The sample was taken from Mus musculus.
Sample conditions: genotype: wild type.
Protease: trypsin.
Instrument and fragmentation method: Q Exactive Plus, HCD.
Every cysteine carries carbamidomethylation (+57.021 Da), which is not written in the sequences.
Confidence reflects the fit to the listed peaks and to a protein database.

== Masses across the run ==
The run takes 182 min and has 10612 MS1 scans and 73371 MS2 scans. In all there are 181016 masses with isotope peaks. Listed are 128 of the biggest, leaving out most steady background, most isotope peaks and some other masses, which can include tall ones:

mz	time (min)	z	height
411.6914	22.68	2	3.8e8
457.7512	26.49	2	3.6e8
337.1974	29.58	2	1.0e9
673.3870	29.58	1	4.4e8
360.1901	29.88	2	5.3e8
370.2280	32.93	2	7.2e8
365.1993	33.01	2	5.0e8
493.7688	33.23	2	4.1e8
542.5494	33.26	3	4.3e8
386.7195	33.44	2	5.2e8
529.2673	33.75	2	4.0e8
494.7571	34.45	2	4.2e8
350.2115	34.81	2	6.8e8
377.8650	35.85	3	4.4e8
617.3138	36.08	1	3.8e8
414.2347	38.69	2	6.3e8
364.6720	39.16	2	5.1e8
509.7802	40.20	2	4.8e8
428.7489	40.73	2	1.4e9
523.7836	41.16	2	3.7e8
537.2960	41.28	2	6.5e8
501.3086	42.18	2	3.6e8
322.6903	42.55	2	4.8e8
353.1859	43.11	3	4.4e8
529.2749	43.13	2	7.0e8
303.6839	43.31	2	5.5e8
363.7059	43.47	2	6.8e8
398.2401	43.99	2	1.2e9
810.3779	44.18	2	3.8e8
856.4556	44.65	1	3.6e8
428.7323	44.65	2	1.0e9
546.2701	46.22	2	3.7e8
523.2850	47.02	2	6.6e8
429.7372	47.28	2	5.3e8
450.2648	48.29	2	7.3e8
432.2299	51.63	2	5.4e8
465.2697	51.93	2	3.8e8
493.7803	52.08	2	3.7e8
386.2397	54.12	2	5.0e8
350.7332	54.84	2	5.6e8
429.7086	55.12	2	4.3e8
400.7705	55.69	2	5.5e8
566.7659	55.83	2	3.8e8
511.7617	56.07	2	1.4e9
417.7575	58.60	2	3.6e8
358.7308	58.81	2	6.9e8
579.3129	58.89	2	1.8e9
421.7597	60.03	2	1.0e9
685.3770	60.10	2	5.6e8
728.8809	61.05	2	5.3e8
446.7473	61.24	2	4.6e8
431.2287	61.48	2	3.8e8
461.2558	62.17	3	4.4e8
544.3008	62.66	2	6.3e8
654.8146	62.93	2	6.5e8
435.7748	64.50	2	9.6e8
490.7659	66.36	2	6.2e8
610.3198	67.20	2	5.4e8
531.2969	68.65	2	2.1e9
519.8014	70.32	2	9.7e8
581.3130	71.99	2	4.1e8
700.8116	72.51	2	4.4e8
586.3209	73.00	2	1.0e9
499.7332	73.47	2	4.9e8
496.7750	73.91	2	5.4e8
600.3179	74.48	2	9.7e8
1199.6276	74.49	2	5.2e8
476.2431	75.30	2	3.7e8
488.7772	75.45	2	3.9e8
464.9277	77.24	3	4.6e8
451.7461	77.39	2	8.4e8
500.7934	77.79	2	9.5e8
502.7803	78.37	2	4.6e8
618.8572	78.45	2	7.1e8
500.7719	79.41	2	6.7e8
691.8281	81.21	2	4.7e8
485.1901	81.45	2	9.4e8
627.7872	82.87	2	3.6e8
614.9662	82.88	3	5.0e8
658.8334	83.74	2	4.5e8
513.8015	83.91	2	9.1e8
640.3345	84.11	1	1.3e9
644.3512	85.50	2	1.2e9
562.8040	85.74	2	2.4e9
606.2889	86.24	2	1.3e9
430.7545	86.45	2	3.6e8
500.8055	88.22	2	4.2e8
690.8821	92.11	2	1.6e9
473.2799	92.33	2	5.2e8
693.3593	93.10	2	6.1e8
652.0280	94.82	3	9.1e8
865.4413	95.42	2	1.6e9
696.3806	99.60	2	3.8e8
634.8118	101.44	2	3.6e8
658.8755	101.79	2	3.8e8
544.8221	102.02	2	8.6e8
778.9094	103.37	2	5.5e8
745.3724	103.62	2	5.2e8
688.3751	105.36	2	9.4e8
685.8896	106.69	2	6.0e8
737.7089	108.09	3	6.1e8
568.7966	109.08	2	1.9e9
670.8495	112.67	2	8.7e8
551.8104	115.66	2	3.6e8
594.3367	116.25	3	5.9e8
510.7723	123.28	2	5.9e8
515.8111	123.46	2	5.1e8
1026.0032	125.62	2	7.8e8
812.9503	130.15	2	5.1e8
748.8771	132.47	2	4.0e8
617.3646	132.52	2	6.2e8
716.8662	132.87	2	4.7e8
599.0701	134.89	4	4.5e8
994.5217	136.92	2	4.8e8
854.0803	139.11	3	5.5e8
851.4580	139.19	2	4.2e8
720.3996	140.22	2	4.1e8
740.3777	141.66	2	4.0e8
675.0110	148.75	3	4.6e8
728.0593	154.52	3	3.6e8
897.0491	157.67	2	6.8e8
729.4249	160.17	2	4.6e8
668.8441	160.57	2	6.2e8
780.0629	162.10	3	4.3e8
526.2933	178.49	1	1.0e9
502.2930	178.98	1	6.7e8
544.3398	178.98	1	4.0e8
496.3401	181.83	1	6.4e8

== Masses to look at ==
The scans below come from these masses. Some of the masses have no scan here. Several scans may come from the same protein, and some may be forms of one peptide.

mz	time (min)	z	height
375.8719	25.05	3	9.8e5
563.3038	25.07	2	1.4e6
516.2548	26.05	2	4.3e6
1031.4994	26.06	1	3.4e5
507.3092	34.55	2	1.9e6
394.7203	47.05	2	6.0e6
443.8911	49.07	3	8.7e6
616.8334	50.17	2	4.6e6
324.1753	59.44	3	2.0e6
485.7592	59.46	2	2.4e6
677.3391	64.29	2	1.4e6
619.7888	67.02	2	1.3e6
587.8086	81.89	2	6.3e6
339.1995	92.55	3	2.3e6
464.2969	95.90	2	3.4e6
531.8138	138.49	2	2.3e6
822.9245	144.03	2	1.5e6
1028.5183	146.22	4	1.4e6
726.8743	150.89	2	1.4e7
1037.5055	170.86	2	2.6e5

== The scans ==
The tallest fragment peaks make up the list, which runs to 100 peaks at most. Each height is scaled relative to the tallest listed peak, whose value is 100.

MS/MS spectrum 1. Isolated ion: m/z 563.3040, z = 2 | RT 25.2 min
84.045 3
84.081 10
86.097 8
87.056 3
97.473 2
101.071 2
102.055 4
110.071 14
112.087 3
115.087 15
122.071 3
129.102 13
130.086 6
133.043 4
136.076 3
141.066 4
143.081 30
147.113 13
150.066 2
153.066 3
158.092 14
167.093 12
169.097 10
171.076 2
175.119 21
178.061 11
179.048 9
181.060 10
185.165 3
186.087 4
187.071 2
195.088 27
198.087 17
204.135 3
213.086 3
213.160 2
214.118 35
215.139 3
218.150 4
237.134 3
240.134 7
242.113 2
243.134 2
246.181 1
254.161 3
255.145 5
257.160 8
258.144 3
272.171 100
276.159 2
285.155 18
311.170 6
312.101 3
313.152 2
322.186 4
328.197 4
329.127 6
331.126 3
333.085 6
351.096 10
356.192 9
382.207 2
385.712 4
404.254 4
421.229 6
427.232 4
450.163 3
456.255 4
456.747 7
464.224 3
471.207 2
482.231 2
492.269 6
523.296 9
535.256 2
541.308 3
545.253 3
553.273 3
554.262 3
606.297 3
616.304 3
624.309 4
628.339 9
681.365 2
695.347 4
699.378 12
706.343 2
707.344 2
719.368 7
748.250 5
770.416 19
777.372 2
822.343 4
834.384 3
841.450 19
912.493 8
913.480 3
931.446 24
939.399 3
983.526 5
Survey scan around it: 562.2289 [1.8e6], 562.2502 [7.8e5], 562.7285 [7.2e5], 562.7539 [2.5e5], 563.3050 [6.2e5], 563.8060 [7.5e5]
Peptide call: AAAAAAVAAADPR
Confidence: 98%
Marked peaks: 112.087: immonium R-NH3 | 115.087: a2 | 143.081: b2 | 158.092: y1-NH3 | 175.119: y1 | 187.071: int AD | 213.086: int DP | 214.118: b3 | 254.161: y2-H2O | 255.145: y2-NH3 | 257.160: a4 | 272.171: y2 | 285.155: b4 | 328.197: a5 | 356.192: b5 | 385.712: y8++ | 421.229: y9++ | 427.232: b6 | 456.747: y10++ | 492.269: y11++ | 681.365: y7-H2O | 699.378: y7 | 770.416: y8 | 841.450: y9 | 912.493: y10 | 983.526: y11

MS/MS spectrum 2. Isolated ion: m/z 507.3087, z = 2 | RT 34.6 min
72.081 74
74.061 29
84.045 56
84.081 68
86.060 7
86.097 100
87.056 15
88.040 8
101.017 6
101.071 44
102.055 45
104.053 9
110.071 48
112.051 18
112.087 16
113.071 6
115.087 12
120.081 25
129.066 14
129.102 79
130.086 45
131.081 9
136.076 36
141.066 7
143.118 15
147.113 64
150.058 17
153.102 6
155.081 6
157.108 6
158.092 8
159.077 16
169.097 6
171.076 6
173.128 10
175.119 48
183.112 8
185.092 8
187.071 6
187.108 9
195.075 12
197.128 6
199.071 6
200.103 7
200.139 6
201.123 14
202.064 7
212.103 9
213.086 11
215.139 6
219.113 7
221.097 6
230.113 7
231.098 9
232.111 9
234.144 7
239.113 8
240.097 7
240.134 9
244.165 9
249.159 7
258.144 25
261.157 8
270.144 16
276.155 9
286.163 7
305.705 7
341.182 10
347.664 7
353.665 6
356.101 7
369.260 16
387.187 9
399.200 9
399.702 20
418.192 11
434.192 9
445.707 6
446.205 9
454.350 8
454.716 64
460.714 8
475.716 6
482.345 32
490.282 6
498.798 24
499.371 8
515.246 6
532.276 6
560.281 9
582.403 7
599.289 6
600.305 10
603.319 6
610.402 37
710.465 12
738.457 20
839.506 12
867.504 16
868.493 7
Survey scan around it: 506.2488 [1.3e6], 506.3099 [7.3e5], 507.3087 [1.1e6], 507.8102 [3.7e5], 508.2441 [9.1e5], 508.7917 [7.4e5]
Peptide call: RVLLQQEK
Confidence: 99%
Marked peaks: 72.081: immonium V | 84.045: immonium E-H2O | 84.081: immonium K-NH3 | 86.097: immonium L/I | 101.071: immonium Q | 102.055: immonium E | 112.087: immonium R-NH3 | 129.102: y1-H2O | 130.086: y1-NH3 | 147.113: y1 | 258.144: y2-H2O | 276.155: y2 | 305.705: b5++ | 369.260: b3 | 387.187: y3-NH3 | 454.350: a4 | 482.345: b4 | 498.798: precursor-NH3++ | 515.246: y4-NH3 | 532.276: y4 | 610.402: b5 | 710.465: a6 | 738.457: b6 | 839.506: a7 | 867.504: b7

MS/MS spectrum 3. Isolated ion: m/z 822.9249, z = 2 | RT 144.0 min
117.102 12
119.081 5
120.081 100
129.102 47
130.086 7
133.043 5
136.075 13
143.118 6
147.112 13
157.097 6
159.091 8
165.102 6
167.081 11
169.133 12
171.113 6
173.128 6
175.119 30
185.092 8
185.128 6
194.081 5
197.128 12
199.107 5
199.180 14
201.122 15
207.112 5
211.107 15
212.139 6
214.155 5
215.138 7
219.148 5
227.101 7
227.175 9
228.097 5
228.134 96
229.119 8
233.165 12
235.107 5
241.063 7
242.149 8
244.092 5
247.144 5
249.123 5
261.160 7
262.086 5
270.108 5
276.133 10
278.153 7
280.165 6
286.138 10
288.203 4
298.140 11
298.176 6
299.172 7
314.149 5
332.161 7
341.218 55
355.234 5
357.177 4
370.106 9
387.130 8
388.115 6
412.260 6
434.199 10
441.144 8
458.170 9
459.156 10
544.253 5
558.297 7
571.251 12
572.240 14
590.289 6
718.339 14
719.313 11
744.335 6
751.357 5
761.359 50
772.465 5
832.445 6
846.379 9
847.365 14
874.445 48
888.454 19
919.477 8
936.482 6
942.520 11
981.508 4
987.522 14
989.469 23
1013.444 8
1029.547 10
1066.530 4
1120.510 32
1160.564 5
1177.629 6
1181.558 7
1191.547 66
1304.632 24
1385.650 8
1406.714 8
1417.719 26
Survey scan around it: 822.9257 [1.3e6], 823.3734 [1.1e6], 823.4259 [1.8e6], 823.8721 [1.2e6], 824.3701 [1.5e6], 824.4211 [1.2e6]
Peptide call: VQLIAMDLPMVSGDR
Confidence: 99%
Marked peaks: 175.119: y1 | 211.107: b2-NH3 | 228.134: b2 | 341.218: b3 | 355.234: int QLI | 434.199: y4 | 744.335: y7-NH3 | 761.359: y7 | 874.445: y8 | 989.469: y9 | 1120.510: y10 | 1191.547: y11 | 1304.632: y12 | 1417.719: y13

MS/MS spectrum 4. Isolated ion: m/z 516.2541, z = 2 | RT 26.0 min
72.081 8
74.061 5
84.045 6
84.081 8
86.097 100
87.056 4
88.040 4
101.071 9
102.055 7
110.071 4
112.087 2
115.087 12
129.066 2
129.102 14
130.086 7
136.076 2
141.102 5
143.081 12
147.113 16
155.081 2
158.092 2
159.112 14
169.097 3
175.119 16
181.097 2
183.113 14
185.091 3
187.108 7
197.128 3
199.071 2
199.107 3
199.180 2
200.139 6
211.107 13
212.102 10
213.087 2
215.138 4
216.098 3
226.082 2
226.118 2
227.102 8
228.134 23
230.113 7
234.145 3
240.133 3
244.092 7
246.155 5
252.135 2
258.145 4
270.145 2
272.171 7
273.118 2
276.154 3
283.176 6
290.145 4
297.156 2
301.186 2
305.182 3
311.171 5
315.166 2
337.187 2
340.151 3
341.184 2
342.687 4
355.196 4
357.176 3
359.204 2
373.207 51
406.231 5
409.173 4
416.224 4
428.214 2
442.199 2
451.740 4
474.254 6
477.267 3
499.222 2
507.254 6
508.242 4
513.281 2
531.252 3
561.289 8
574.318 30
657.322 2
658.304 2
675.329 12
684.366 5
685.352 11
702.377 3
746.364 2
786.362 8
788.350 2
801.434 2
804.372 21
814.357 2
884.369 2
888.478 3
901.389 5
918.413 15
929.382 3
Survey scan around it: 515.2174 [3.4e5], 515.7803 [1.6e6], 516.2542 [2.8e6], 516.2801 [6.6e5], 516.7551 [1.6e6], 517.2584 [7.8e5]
Peptide call: LNENSTPEK
Confidence: 99%
Marked peaks: 74.061: immonium T | 84.045: immonium E-H2O | 84.081: immonium K-NH3 | 86.097: immonium L/I | 87.056: immonium N | 102.055: immonium E | 129.102: y1-H2O | 130.086: y1-NH3 | 147.113: y1 | 181.097: int TP-H2O | 199.107: int TP | 200.139: a2 | 211.107: b2-NH3 | 216.098: int NE-CO | 226.082: int NE-H2O | 227.102: int PE | 228.134: b2 | 244.092: int NE | 258.145: y2-H2O | 276.154: y2 | 340.151: b3-NH3 | 355.196: y3-H2O | 357.176: b3 | 373.207: y3 | 474.254: y4 | 561.289: y5 | 657.322: y6-H2O | 658.304: y6-NH3 | 675.329: y6 | 786.362: y7-H2O | 804.372: y7 | 901.389: y8-NH3 | 918.413: y8

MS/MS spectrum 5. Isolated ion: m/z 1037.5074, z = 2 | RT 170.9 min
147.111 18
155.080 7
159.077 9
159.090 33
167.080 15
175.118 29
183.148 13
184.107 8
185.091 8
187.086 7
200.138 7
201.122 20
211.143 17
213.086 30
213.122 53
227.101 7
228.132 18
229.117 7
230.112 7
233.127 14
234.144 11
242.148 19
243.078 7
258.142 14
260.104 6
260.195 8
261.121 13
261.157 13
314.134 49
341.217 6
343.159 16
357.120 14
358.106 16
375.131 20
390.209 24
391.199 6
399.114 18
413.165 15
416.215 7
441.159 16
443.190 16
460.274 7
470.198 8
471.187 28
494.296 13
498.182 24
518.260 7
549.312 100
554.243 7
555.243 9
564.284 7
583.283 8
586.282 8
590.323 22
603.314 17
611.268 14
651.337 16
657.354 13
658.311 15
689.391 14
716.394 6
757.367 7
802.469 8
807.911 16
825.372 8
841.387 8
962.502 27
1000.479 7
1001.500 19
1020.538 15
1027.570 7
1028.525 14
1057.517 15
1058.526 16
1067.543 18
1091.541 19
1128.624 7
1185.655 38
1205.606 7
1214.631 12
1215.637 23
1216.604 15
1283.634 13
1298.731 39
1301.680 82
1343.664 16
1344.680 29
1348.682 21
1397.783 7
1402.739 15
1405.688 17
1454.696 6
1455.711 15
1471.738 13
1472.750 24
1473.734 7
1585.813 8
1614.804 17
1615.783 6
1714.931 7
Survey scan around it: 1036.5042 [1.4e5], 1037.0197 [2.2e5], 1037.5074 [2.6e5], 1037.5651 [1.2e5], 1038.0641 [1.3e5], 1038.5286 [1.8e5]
Peptide call: CIWPDTPLECIVSLGTGR
Confidence: 99%
Marked peaks: 159.090: immonium W | 175.118: y1 | 390.209: y4 | 590.323: y6 | 651.337: y12++ | 689.391: y7 | 802.469: y8 | 807.911: y15++ | 962.502: y9 | 1091.541: y10 | 1301.680: y12 | 1402.739: y13 | 1614.804: y15

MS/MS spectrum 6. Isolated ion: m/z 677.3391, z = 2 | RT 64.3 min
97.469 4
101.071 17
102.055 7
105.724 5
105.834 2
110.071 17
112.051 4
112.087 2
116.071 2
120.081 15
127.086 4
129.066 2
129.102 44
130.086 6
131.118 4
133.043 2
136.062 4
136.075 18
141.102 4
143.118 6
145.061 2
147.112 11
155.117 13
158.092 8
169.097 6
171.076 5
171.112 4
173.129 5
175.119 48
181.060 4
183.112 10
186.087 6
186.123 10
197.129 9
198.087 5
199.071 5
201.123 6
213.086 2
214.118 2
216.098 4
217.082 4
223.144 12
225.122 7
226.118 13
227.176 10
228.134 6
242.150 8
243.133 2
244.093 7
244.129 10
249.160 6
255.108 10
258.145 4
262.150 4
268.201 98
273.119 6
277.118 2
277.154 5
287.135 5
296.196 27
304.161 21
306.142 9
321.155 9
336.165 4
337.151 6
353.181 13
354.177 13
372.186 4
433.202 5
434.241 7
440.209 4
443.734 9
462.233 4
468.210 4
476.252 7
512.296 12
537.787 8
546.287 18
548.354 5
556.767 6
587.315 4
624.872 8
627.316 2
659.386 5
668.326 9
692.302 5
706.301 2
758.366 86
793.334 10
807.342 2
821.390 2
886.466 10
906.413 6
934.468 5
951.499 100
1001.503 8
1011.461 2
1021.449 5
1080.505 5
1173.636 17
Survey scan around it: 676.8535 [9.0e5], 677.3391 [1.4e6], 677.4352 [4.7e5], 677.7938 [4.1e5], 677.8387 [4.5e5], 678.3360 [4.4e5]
Peptide call: (pyro)-QLQDKPDLEER
Confidence: 99%
Marked peaks: 101.071: immonium Q | 102.055: immonium E | 112.087: immonium R-NH3 | 158.092: y1-NH3 | 175.119: y1 | 197.129: a2 | 225.122: b2 | 287.135: y2-NH3 | 304.161: y2 | 353.181: b3 | 372.186: int QDK | 433.202: y3 | 443.734: y7++ | 468.210: b4 | 546.287: y4 | 556.767: y9-NH3++ | 668.326: precursor-H2O++ | 758.366: y6 | 886.466: y7

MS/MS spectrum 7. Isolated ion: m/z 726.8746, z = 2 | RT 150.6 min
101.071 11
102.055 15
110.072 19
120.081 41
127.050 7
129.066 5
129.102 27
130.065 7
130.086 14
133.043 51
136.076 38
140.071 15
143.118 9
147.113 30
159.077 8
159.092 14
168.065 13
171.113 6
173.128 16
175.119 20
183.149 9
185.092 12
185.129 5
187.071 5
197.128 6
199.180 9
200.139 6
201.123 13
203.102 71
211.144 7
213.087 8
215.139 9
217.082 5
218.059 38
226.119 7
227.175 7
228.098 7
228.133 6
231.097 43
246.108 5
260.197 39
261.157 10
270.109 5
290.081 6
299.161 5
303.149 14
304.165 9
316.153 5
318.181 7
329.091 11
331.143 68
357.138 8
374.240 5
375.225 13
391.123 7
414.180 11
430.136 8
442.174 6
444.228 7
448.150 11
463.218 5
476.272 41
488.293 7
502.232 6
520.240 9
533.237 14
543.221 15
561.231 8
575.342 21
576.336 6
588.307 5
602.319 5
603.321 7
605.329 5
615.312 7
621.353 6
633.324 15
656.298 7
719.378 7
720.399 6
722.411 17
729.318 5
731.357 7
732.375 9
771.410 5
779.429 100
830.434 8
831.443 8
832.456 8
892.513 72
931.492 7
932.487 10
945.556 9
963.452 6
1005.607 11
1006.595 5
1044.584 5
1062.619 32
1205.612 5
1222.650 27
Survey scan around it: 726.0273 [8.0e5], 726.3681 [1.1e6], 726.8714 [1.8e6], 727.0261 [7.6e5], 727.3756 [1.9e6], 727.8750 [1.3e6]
Peptide call: TECGLLGFVTDLK
Confidence: 99%
Marked peaks: 102.055: immonium E | 120.081: immonium F | 129.102: y1-H2O | 130.086: y1-NH3 | 133.043: immonium C(cam) | 143.118: int GL-CO | 147.113: y1 | 171.113: int GL | 173.128: int VT-CO | 199.180: int LL-CO | 201.123: int VT | 203.102: a2 | 213.087: b2-H2O | 217.082: int TD | 218.059: int CG | 227.175: int LL | 231.097: b2 | 260.197: y2 | 290.081: int EC | 304.165: int GFV | 316.153: int VTD | 318.181: int LGF | 331.143: int CGL | 375.225: y3 | 430.136: b4-H2O | 444.228: int CGLL | 448.150: b4 | 463.218: int FVTD | 476.272: y4 | 533.237: a5 | 543.221: b5-H2O | 561.231: b5 | 575.342: y5 | 603.321: y11-NH3++ | 722.411: y6 | 779.429: y7 | 892.513: y8 | 1005.607: y9 | 1062.619: y10 | 1222.650: y11

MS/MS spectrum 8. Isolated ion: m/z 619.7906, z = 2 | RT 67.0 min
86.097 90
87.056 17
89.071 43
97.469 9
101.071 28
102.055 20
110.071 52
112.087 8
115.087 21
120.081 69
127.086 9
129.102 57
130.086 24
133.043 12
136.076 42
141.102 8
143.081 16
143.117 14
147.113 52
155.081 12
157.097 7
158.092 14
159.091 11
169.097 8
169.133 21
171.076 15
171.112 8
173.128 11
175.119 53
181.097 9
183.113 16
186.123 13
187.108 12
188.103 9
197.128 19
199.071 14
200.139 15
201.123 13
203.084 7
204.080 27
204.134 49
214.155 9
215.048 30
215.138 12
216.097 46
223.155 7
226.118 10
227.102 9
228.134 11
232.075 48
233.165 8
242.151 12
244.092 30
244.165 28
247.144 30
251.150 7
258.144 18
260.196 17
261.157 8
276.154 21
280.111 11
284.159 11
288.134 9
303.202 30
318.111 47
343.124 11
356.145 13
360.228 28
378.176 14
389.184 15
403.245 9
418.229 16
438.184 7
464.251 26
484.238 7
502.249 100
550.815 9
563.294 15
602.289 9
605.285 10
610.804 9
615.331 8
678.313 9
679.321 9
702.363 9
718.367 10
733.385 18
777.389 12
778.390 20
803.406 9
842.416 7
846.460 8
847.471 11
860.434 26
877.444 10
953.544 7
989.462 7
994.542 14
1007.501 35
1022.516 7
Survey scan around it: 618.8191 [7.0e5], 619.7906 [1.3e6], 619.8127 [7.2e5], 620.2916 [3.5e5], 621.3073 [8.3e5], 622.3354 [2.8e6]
Peptide call: ACFGTSLPEEK
Confidence: 99%
Marked peaks: 86.097: immonium L/I | 102.055: immonium E | 120.081: immonium F | 129.102: y1-H2O | 130.086: y1-NH3 | 133.043: immonium C(cam) | 147.113: y1 | 204.080: a2 | 232.075: b2 | 258.144: y2-H2O | 276.154: y2 | 356.145: int PEE | 484.238: y4-H2O | 502.249: y4 | 615.331: y5 | 702.363: y6 | 803.406: y7 | 842.416: y8-H2O | 860.434: y8 | 1007.501: y9

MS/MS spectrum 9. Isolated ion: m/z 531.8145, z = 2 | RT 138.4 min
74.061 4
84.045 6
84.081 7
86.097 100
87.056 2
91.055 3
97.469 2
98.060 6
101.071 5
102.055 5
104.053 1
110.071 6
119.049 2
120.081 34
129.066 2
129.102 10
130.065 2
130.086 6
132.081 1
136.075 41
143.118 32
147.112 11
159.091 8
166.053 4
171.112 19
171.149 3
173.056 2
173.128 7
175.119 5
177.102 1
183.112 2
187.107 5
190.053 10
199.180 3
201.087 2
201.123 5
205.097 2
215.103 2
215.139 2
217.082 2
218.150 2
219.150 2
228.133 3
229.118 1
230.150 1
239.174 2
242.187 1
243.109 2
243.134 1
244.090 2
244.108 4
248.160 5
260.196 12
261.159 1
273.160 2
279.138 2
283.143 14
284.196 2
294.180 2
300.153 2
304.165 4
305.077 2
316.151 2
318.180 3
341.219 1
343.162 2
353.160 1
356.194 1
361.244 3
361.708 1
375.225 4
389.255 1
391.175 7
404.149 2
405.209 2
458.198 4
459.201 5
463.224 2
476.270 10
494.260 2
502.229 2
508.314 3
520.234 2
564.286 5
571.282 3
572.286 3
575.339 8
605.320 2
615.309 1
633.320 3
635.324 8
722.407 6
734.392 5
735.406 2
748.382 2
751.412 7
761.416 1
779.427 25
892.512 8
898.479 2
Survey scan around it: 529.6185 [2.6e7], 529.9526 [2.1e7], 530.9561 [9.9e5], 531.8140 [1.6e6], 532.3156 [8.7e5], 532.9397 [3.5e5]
Relative to scan 7, this peptide measures about 390.12 Da lighter. Shared peaks include that scan's y1, y2, y3, y4, y5, y6, y7 and y8. Moved by the same mass: that scan's b5 to 171.112 (b2 here).
Peptide call: GLLGFVTDLK
Confidence: 99%
Marked peaks: 74.061: immonium T | 84.081: immonium K-NH3 | 86.097: immonium L/I | 120.081: immonium F | 129.102: y1-H2O | 130.086: y1-NH3 | 143.118: a2 | 147.112: y1 | 171.112: b2 | 173.128: int VT-CO | 177.102: int GF-CO | 183.112: int VT-H2O | 201.123: int VT | 205.097: int GF | 217.082: int TD | 229.118: int DL | 242.187: y2-H2O | 260.196: y2 | 284.196: b3 | 304.165: int GFV | 316.151: int VTD | 318.180: int LGF | 341.219: b4 | 361.708: y6++ | 375.225: y3 | 405.209: int GFVT | 476.270: y4 | 575.339: y5 | 722.407: y6 | 761.416: y7-H2O | 779.427: y7 | 892.512: y8

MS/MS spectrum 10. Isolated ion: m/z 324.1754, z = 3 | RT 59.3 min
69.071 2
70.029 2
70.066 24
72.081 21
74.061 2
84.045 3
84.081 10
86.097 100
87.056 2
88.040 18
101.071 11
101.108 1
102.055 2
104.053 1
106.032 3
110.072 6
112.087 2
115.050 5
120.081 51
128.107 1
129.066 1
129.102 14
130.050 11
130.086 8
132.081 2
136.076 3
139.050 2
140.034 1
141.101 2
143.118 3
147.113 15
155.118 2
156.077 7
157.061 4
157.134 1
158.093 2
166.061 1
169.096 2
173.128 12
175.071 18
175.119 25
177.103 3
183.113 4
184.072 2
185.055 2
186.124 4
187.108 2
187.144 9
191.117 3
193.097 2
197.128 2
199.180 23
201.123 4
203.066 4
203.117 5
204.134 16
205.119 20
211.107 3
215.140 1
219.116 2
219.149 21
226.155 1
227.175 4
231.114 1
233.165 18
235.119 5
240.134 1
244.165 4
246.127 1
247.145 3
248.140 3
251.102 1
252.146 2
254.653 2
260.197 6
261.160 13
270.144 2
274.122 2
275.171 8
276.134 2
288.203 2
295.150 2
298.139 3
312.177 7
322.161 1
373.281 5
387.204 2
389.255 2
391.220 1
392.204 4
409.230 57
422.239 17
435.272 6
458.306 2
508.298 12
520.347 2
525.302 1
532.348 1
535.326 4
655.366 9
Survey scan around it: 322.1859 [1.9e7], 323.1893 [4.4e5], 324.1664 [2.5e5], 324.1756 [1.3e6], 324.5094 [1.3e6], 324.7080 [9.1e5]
Peptide call: DSLFVPHR
Confidence: 99%
Marked peaks: 70.066: immonium P | 72.081: immonium V | 86.097: immonium L/I | 88.040: a1 | 110.072: immonium H | 112.087: immonium R-NH3 | 120.081: immonium F | 158.093: y1-NH3 | 173.128: int SL-CO | 175.071: a2 | 175.119: y1 | 183.113: int SL-H2O | 185.055: b2-H2O | 197.128: int VP | 201.123: int SL | 203.066: b2 | 205.119: y3++ | 219.149: int FV-CO | 233.165: int LF-CO | 235.119: int PH | 247.145: int FV | 254.653: y4++ | 261.160: int LF | 295.150: y2-NH3 | 298.139: b3-H2O | 312.177: y2 | 391.220: y3-H2O | 392.204: y3-NH3 | 409.230: y3 | 508.298: y4 | 655.366: y5

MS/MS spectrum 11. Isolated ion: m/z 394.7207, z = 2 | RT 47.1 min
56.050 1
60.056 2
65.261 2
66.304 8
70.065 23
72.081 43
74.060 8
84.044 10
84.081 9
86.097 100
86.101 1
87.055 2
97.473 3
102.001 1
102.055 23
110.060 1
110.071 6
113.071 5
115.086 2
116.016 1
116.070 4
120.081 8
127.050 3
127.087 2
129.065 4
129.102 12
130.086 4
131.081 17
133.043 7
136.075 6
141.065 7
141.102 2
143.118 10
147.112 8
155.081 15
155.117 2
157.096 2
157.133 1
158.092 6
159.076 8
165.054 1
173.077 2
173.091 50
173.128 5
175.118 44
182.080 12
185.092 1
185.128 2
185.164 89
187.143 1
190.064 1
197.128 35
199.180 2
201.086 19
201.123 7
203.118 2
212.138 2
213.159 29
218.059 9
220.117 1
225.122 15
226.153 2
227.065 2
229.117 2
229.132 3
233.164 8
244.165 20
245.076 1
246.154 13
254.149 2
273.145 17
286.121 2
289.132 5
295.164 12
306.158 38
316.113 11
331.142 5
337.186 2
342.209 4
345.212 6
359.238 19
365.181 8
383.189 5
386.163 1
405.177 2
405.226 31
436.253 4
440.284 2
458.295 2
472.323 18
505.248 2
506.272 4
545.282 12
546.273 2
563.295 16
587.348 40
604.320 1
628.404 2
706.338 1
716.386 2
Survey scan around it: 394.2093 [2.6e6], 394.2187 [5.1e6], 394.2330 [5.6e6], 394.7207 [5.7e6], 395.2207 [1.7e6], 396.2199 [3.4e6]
Peptide call: CGILTPK
Confidence: 99%
Marked peaks: 70.065: immonium P | 74.060: immonium T | 84.081: immonium K-NH3 | 86.097: immonium L/I | 129.102: y1-H2O | 130.086: y1-NH3 | 133.043: a1 | 147.112: y1 | 190.064: a2 | 218.059: b2 | 226.153: y2-H2O | 244.165: y2 | 331.142: b3 | 345.212: y3 | 440.284: y4-H2O | 458.295: y4 | 628.404: y6

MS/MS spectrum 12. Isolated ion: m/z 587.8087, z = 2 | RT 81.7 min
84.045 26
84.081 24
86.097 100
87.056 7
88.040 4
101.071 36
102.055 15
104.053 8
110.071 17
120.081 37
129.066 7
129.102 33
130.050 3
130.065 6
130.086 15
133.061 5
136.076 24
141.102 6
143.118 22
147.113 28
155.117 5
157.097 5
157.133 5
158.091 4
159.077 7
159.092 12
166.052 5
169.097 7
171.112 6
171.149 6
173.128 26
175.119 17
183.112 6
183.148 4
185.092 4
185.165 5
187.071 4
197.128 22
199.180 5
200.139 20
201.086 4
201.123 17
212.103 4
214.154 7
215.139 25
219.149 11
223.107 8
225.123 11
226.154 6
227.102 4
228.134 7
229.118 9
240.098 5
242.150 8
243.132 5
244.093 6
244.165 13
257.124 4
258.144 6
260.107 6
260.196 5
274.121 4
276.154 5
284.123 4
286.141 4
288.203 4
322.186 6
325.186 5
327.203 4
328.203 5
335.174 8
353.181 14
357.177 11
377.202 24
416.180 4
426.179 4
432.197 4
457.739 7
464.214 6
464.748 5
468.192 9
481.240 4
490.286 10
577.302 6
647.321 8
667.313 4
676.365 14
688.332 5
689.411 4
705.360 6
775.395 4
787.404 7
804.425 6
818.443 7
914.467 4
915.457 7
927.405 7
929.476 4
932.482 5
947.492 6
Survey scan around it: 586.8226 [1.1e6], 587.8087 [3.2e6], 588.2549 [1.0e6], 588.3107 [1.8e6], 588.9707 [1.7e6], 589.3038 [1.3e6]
Peptide call: LDQLQLEGMK
Confidence: 99%
Marked peaks: 84.045: immonium E-H2O | 84.081: immonium K-NH3 | 86.097: immonium L/I | 88.040: immonium D | 101.071: immonium Q | 102.055: immonium E | 104.053: immonium M | 129.102: y1-H2O | 130.086: y1-NH3 | 147.113: y1 | 201.123: a2 | 229.118: b2 | 335.174: y3 | 353.181: y6++ | 357.177: b3 | 464.214: y4 | 464.748: y8-H2O++ | 577.302: y5 | 688.332: y6-NH3 | 705.360: y6 | 818.443: y7 | 929.476: y8-NH3

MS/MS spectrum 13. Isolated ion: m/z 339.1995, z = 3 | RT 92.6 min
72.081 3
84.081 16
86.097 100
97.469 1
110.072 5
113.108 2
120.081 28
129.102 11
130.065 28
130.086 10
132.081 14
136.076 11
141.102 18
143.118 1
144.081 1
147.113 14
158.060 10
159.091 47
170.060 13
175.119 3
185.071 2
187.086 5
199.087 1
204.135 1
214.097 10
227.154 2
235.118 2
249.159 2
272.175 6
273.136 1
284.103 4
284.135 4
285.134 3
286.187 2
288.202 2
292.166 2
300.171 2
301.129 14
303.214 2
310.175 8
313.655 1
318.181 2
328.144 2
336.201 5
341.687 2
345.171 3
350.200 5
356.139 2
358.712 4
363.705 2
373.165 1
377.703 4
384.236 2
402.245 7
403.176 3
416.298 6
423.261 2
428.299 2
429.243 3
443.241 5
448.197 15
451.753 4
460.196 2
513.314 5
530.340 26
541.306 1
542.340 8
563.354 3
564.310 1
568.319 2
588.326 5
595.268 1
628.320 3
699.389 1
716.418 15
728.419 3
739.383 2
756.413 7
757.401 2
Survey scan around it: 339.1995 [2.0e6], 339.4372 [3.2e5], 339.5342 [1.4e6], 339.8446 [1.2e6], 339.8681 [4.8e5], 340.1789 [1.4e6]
Peptide call: LWWNLRK
Confidence: 70%
Not ruled out: IWWNLRK, 30%
The sequence fits with Ile and with Leu.
Marked peaks (best match): 84.081: immonium K-NH3 | 86.097: immonium L/I | 129.102: y1-H2O | 130.086: y1-NH3 | 147.113: y1 | 159.091: immonium W | 272.175: a2 | 273.136: int WN-CO | 286.187: y2-NH3 | 300.171: b2 | 301.129: int WN | 303.214: y2 | 345.171: int WW-CO | 350.200: y5-NH3++ | 358.712: y5++ | 373.165: int WW | 384.236: int NLR | 416.298: y3 | 443.241: y6-NH3++ | 451.753: y6++ | 513.314: y4-NH3 | 530.340: y4 | 699.389: y5-NH3 | 716.418: y5

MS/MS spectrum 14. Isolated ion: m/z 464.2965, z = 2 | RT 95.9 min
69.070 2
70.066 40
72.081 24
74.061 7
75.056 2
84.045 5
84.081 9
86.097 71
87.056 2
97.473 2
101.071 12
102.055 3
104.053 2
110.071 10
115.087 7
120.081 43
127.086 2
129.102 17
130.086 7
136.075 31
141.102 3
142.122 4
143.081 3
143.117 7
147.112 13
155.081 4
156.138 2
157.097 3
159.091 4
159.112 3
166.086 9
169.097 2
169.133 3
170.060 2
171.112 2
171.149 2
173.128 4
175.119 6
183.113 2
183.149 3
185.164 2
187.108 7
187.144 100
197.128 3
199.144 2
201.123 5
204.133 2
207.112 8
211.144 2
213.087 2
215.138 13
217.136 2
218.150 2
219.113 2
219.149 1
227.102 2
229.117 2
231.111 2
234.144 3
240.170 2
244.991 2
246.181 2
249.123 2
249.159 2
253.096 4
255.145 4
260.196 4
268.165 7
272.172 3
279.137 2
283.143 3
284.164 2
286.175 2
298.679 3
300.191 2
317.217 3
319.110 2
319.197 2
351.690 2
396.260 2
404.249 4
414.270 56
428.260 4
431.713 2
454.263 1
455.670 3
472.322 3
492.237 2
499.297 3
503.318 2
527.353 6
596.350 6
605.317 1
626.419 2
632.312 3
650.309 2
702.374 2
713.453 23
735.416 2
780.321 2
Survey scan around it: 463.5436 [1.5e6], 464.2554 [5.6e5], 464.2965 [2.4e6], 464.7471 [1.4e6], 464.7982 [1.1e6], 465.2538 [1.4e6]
Peptide call: TISVIPGLK
Confidence: 99%
Marked peaks: 70.066: immonium P | 72.081: immonium V | 74.061: a1 | 84.081: immonium K-NH3 | 86.097: immonium L/I | 127.086: int PG-CO | 129.102: y1-H2O | 130.086: y1-NH3 | 143.117: int GL-CO | 147.112: y1 | 155.081: int PG | 159.112: int SV-CO | 169.097: int SV-H2O | 171.112: int GL | 173.128: int IS-CO | 183.113: int IS-H2O | 183.149: int IP-CO | 187.108: int SV | 187.144: a2 | 197.128: b2-H2O | 201.123: int IS | 211.144: int IP | 215.138: b2 | 260.196: y2 | 268.165: int IPG | 300.191: y3-NH3 | 317.217: y3 | 396.260: y4-H2O | 414.270: y4 | 527.353: y5 | 626.419: y6 | 713.453: y7

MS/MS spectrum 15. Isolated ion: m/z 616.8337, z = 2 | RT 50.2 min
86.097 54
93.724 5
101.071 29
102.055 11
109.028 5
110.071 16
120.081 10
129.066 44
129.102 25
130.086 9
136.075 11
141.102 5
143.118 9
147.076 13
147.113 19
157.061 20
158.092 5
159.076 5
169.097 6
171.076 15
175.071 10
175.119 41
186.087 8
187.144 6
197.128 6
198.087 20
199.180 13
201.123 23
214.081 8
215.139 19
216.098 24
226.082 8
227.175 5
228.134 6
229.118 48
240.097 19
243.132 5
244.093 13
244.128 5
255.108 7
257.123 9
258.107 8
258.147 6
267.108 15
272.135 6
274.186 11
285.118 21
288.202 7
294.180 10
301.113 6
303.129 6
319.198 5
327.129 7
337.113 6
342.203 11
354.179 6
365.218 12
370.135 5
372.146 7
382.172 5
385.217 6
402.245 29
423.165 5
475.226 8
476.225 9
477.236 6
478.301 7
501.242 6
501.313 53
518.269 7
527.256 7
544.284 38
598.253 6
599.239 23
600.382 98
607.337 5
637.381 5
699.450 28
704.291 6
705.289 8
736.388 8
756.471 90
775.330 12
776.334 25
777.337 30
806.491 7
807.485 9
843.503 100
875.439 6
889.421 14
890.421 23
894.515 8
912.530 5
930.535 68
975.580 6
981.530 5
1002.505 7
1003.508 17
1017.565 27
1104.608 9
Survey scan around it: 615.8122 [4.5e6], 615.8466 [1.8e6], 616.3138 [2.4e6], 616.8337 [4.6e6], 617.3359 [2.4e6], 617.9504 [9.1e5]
Peptide call: GASSSSGVVVQVR
Confidence: 99%
Marked peaks: 101.071: a2 | 129.066: b2 | 147.076: int SS-CO | 157.061: int SS-H2O | 158.092: y1-NH3 | 159.076: int AS | 175.071: int SS | 175.119: y1 | 198.087: b3-H2O | 216.098: b3 | 228.134: int VQ | 244.128: int SGV | 274.186: y2 | 285.118: b4-H2O | 303.129: b4 | 385.217: y3-NH3 | 402.245: y3 | 501.313: y4 | 544.284: y11-NH3++ | 600.382: y5 | 699.450: y6 | 756.471: y7 | 843.503: y8 | 912.530: y9-H2O | 930.535: y9 | 1017.565: y10 | 1104.608: y11

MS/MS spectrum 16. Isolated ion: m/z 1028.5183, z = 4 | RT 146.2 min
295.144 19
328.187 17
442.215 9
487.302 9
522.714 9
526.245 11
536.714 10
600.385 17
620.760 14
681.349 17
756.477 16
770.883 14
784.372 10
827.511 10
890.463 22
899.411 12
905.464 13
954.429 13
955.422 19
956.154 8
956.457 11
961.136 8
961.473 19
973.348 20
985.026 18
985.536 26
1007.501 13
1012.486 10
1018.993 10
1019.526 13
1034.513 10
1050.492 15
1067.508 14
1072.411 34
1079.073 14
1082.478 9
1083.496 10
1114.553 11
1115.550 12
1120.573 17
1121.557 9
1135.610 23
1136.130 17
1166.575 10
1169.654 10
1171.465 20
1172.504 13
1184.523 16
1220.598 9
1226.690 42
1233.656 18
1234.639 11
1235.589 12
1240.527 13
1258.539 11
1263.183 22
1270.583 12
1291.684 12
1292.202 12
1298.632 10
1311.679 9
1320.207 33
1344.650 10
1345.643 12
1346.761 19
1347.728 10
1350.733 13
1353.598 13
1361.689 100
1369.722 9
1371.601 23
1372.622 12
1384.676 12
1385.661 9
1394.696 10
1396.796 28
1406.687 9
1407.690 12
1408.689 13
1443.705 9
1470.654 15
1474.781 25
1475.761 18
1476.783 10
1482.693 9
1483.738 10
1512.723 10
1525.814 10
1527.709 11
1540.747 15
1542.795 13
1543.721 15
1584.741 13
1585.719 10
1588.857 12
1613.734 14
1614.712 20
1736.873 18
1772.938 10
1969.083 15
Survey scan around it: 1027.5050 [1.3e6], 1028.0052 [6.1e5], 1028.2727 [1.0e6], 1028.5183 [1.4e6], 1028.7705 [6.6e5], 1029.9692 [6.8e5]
Peptide call: MHSAVDCN(deam)GVVSLVGGPSALTSPVGQLLPEGTTTETEIRK via the M+2 peak
Confidence: 90%
Marked peaks: 526.245: b5 | 536.714: b10++ | 620.760: b12-H2O++ | 681.349: y12++ | 973.348: b9 | 985.026: y18++ | 985.536: y18++ isotope | 1018.993: b21-NH3++ | 1019.526: y19-H2O++ | 1072.411: b10 | 1079.073: y20++ | 1135.610: y10 | 1171.465: b11 | 1240.527: b12-H2O | 1258.539: b12 | 1263.183: y24++ | 1291.684: y25++ | 1311.679: y26-NH3++ | 1320.207: y26++ | 1344.650: y12-NH3 | 1345.643: y12-NH3 isotope | 1353.598: b13-H2O | 1361.689: y12 | 1369.722: y27++ | 1371.601: b13 | 1470.654: b14 | 1474.781: y13 | 1527.709: b15 | 1584.741: b16 | 1588.857: y32-NH3++ | 1772.938: y16 | 1969.083: y18

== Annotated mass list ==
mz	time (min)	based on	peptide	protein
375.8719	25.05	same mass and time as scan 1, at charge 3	AAAAAAVAAADPR	Stum
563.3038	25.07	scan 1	AAAAAAVAAADPR	Stum
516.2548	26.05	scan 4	LNENSTPEK	Scn2a
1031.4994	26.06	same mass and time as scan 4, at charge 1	LNENSTPEK	Scn2a
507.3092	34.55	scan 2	RVLLQQEK	Pnpla8
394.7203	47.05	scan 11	CGILTPK	Atp2b4
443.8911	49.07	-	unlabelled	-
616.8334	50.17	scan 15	GASSSSGVVVQVR	Stum
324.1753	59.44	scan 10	DSLFVPHR	Scn2a (or a close relative)
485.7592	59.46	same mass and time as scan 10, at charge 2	DSLFVPHR	Scn2a (or a close relative)
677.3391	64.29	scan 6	(pyro)-QLQDKPDLEER	Pnpla8
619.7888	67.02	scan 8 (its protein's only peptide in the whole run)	ACFGTSLPEEK	Sdhaf3 (rests on one peptide)
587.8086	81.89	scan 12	LDQLQLEGMK	Pnpla8
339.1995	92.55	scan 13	LWWNLRK (I or L uncertain)	Scn2a (or a close relative)
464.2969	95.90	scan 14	TISVIPGLK	Scn2a (or a close relative)
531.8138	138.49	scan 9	GLLGFVTDLK	Atp2b4
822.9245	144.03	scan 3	VQLIAMDLPMVSGDR	Scn2a (or a close relative)
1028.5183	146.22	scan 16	MHSAVDCN(deam)GVVSLVGGPSALTSPVGQLLPEGTTTETEIRK via the M+2 peak	Scn2a
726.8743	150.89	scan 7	TECGLLGFVTDLK	Atp2b4
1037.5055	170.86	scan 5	CIWPDTPLECIVSLGTGR	Pnpla8

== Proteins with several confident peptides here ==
- Scans 1 and 15: 2 peptides of Protein stum homolog (Stum, Q0VBF8). These scans cover residues 11-36 of its 141 residues.
- Scans 2, 5, 6 and 12: 4 peptides of Calcium-independent phospholipase A2-gamma (Pnpla8, Q8K1N1). These scans cover residues 227-237, 339-346, 639-656 and 721-730 of its 776 residues.
- Scans 3, 4, 10, 13, 14 and 16: 6 peptides of Sodium channel protein type 2 subunit alpha (Scn2a, B1AWN6). These scans cover residues 227-235, 609-616, 644-683, 1194-1200, 1838-1852 and 1955-1963 of its 2006 residues. 4 of the peptides could also come from a close relative.
- Scans 7, 9 and 11: 3 peptides of Plasma membrane calcium-transporting ATPase 4 (Atp2b4, Q6Q477). These scans cover residues 536-548 and 711-717 of its 1205 residues.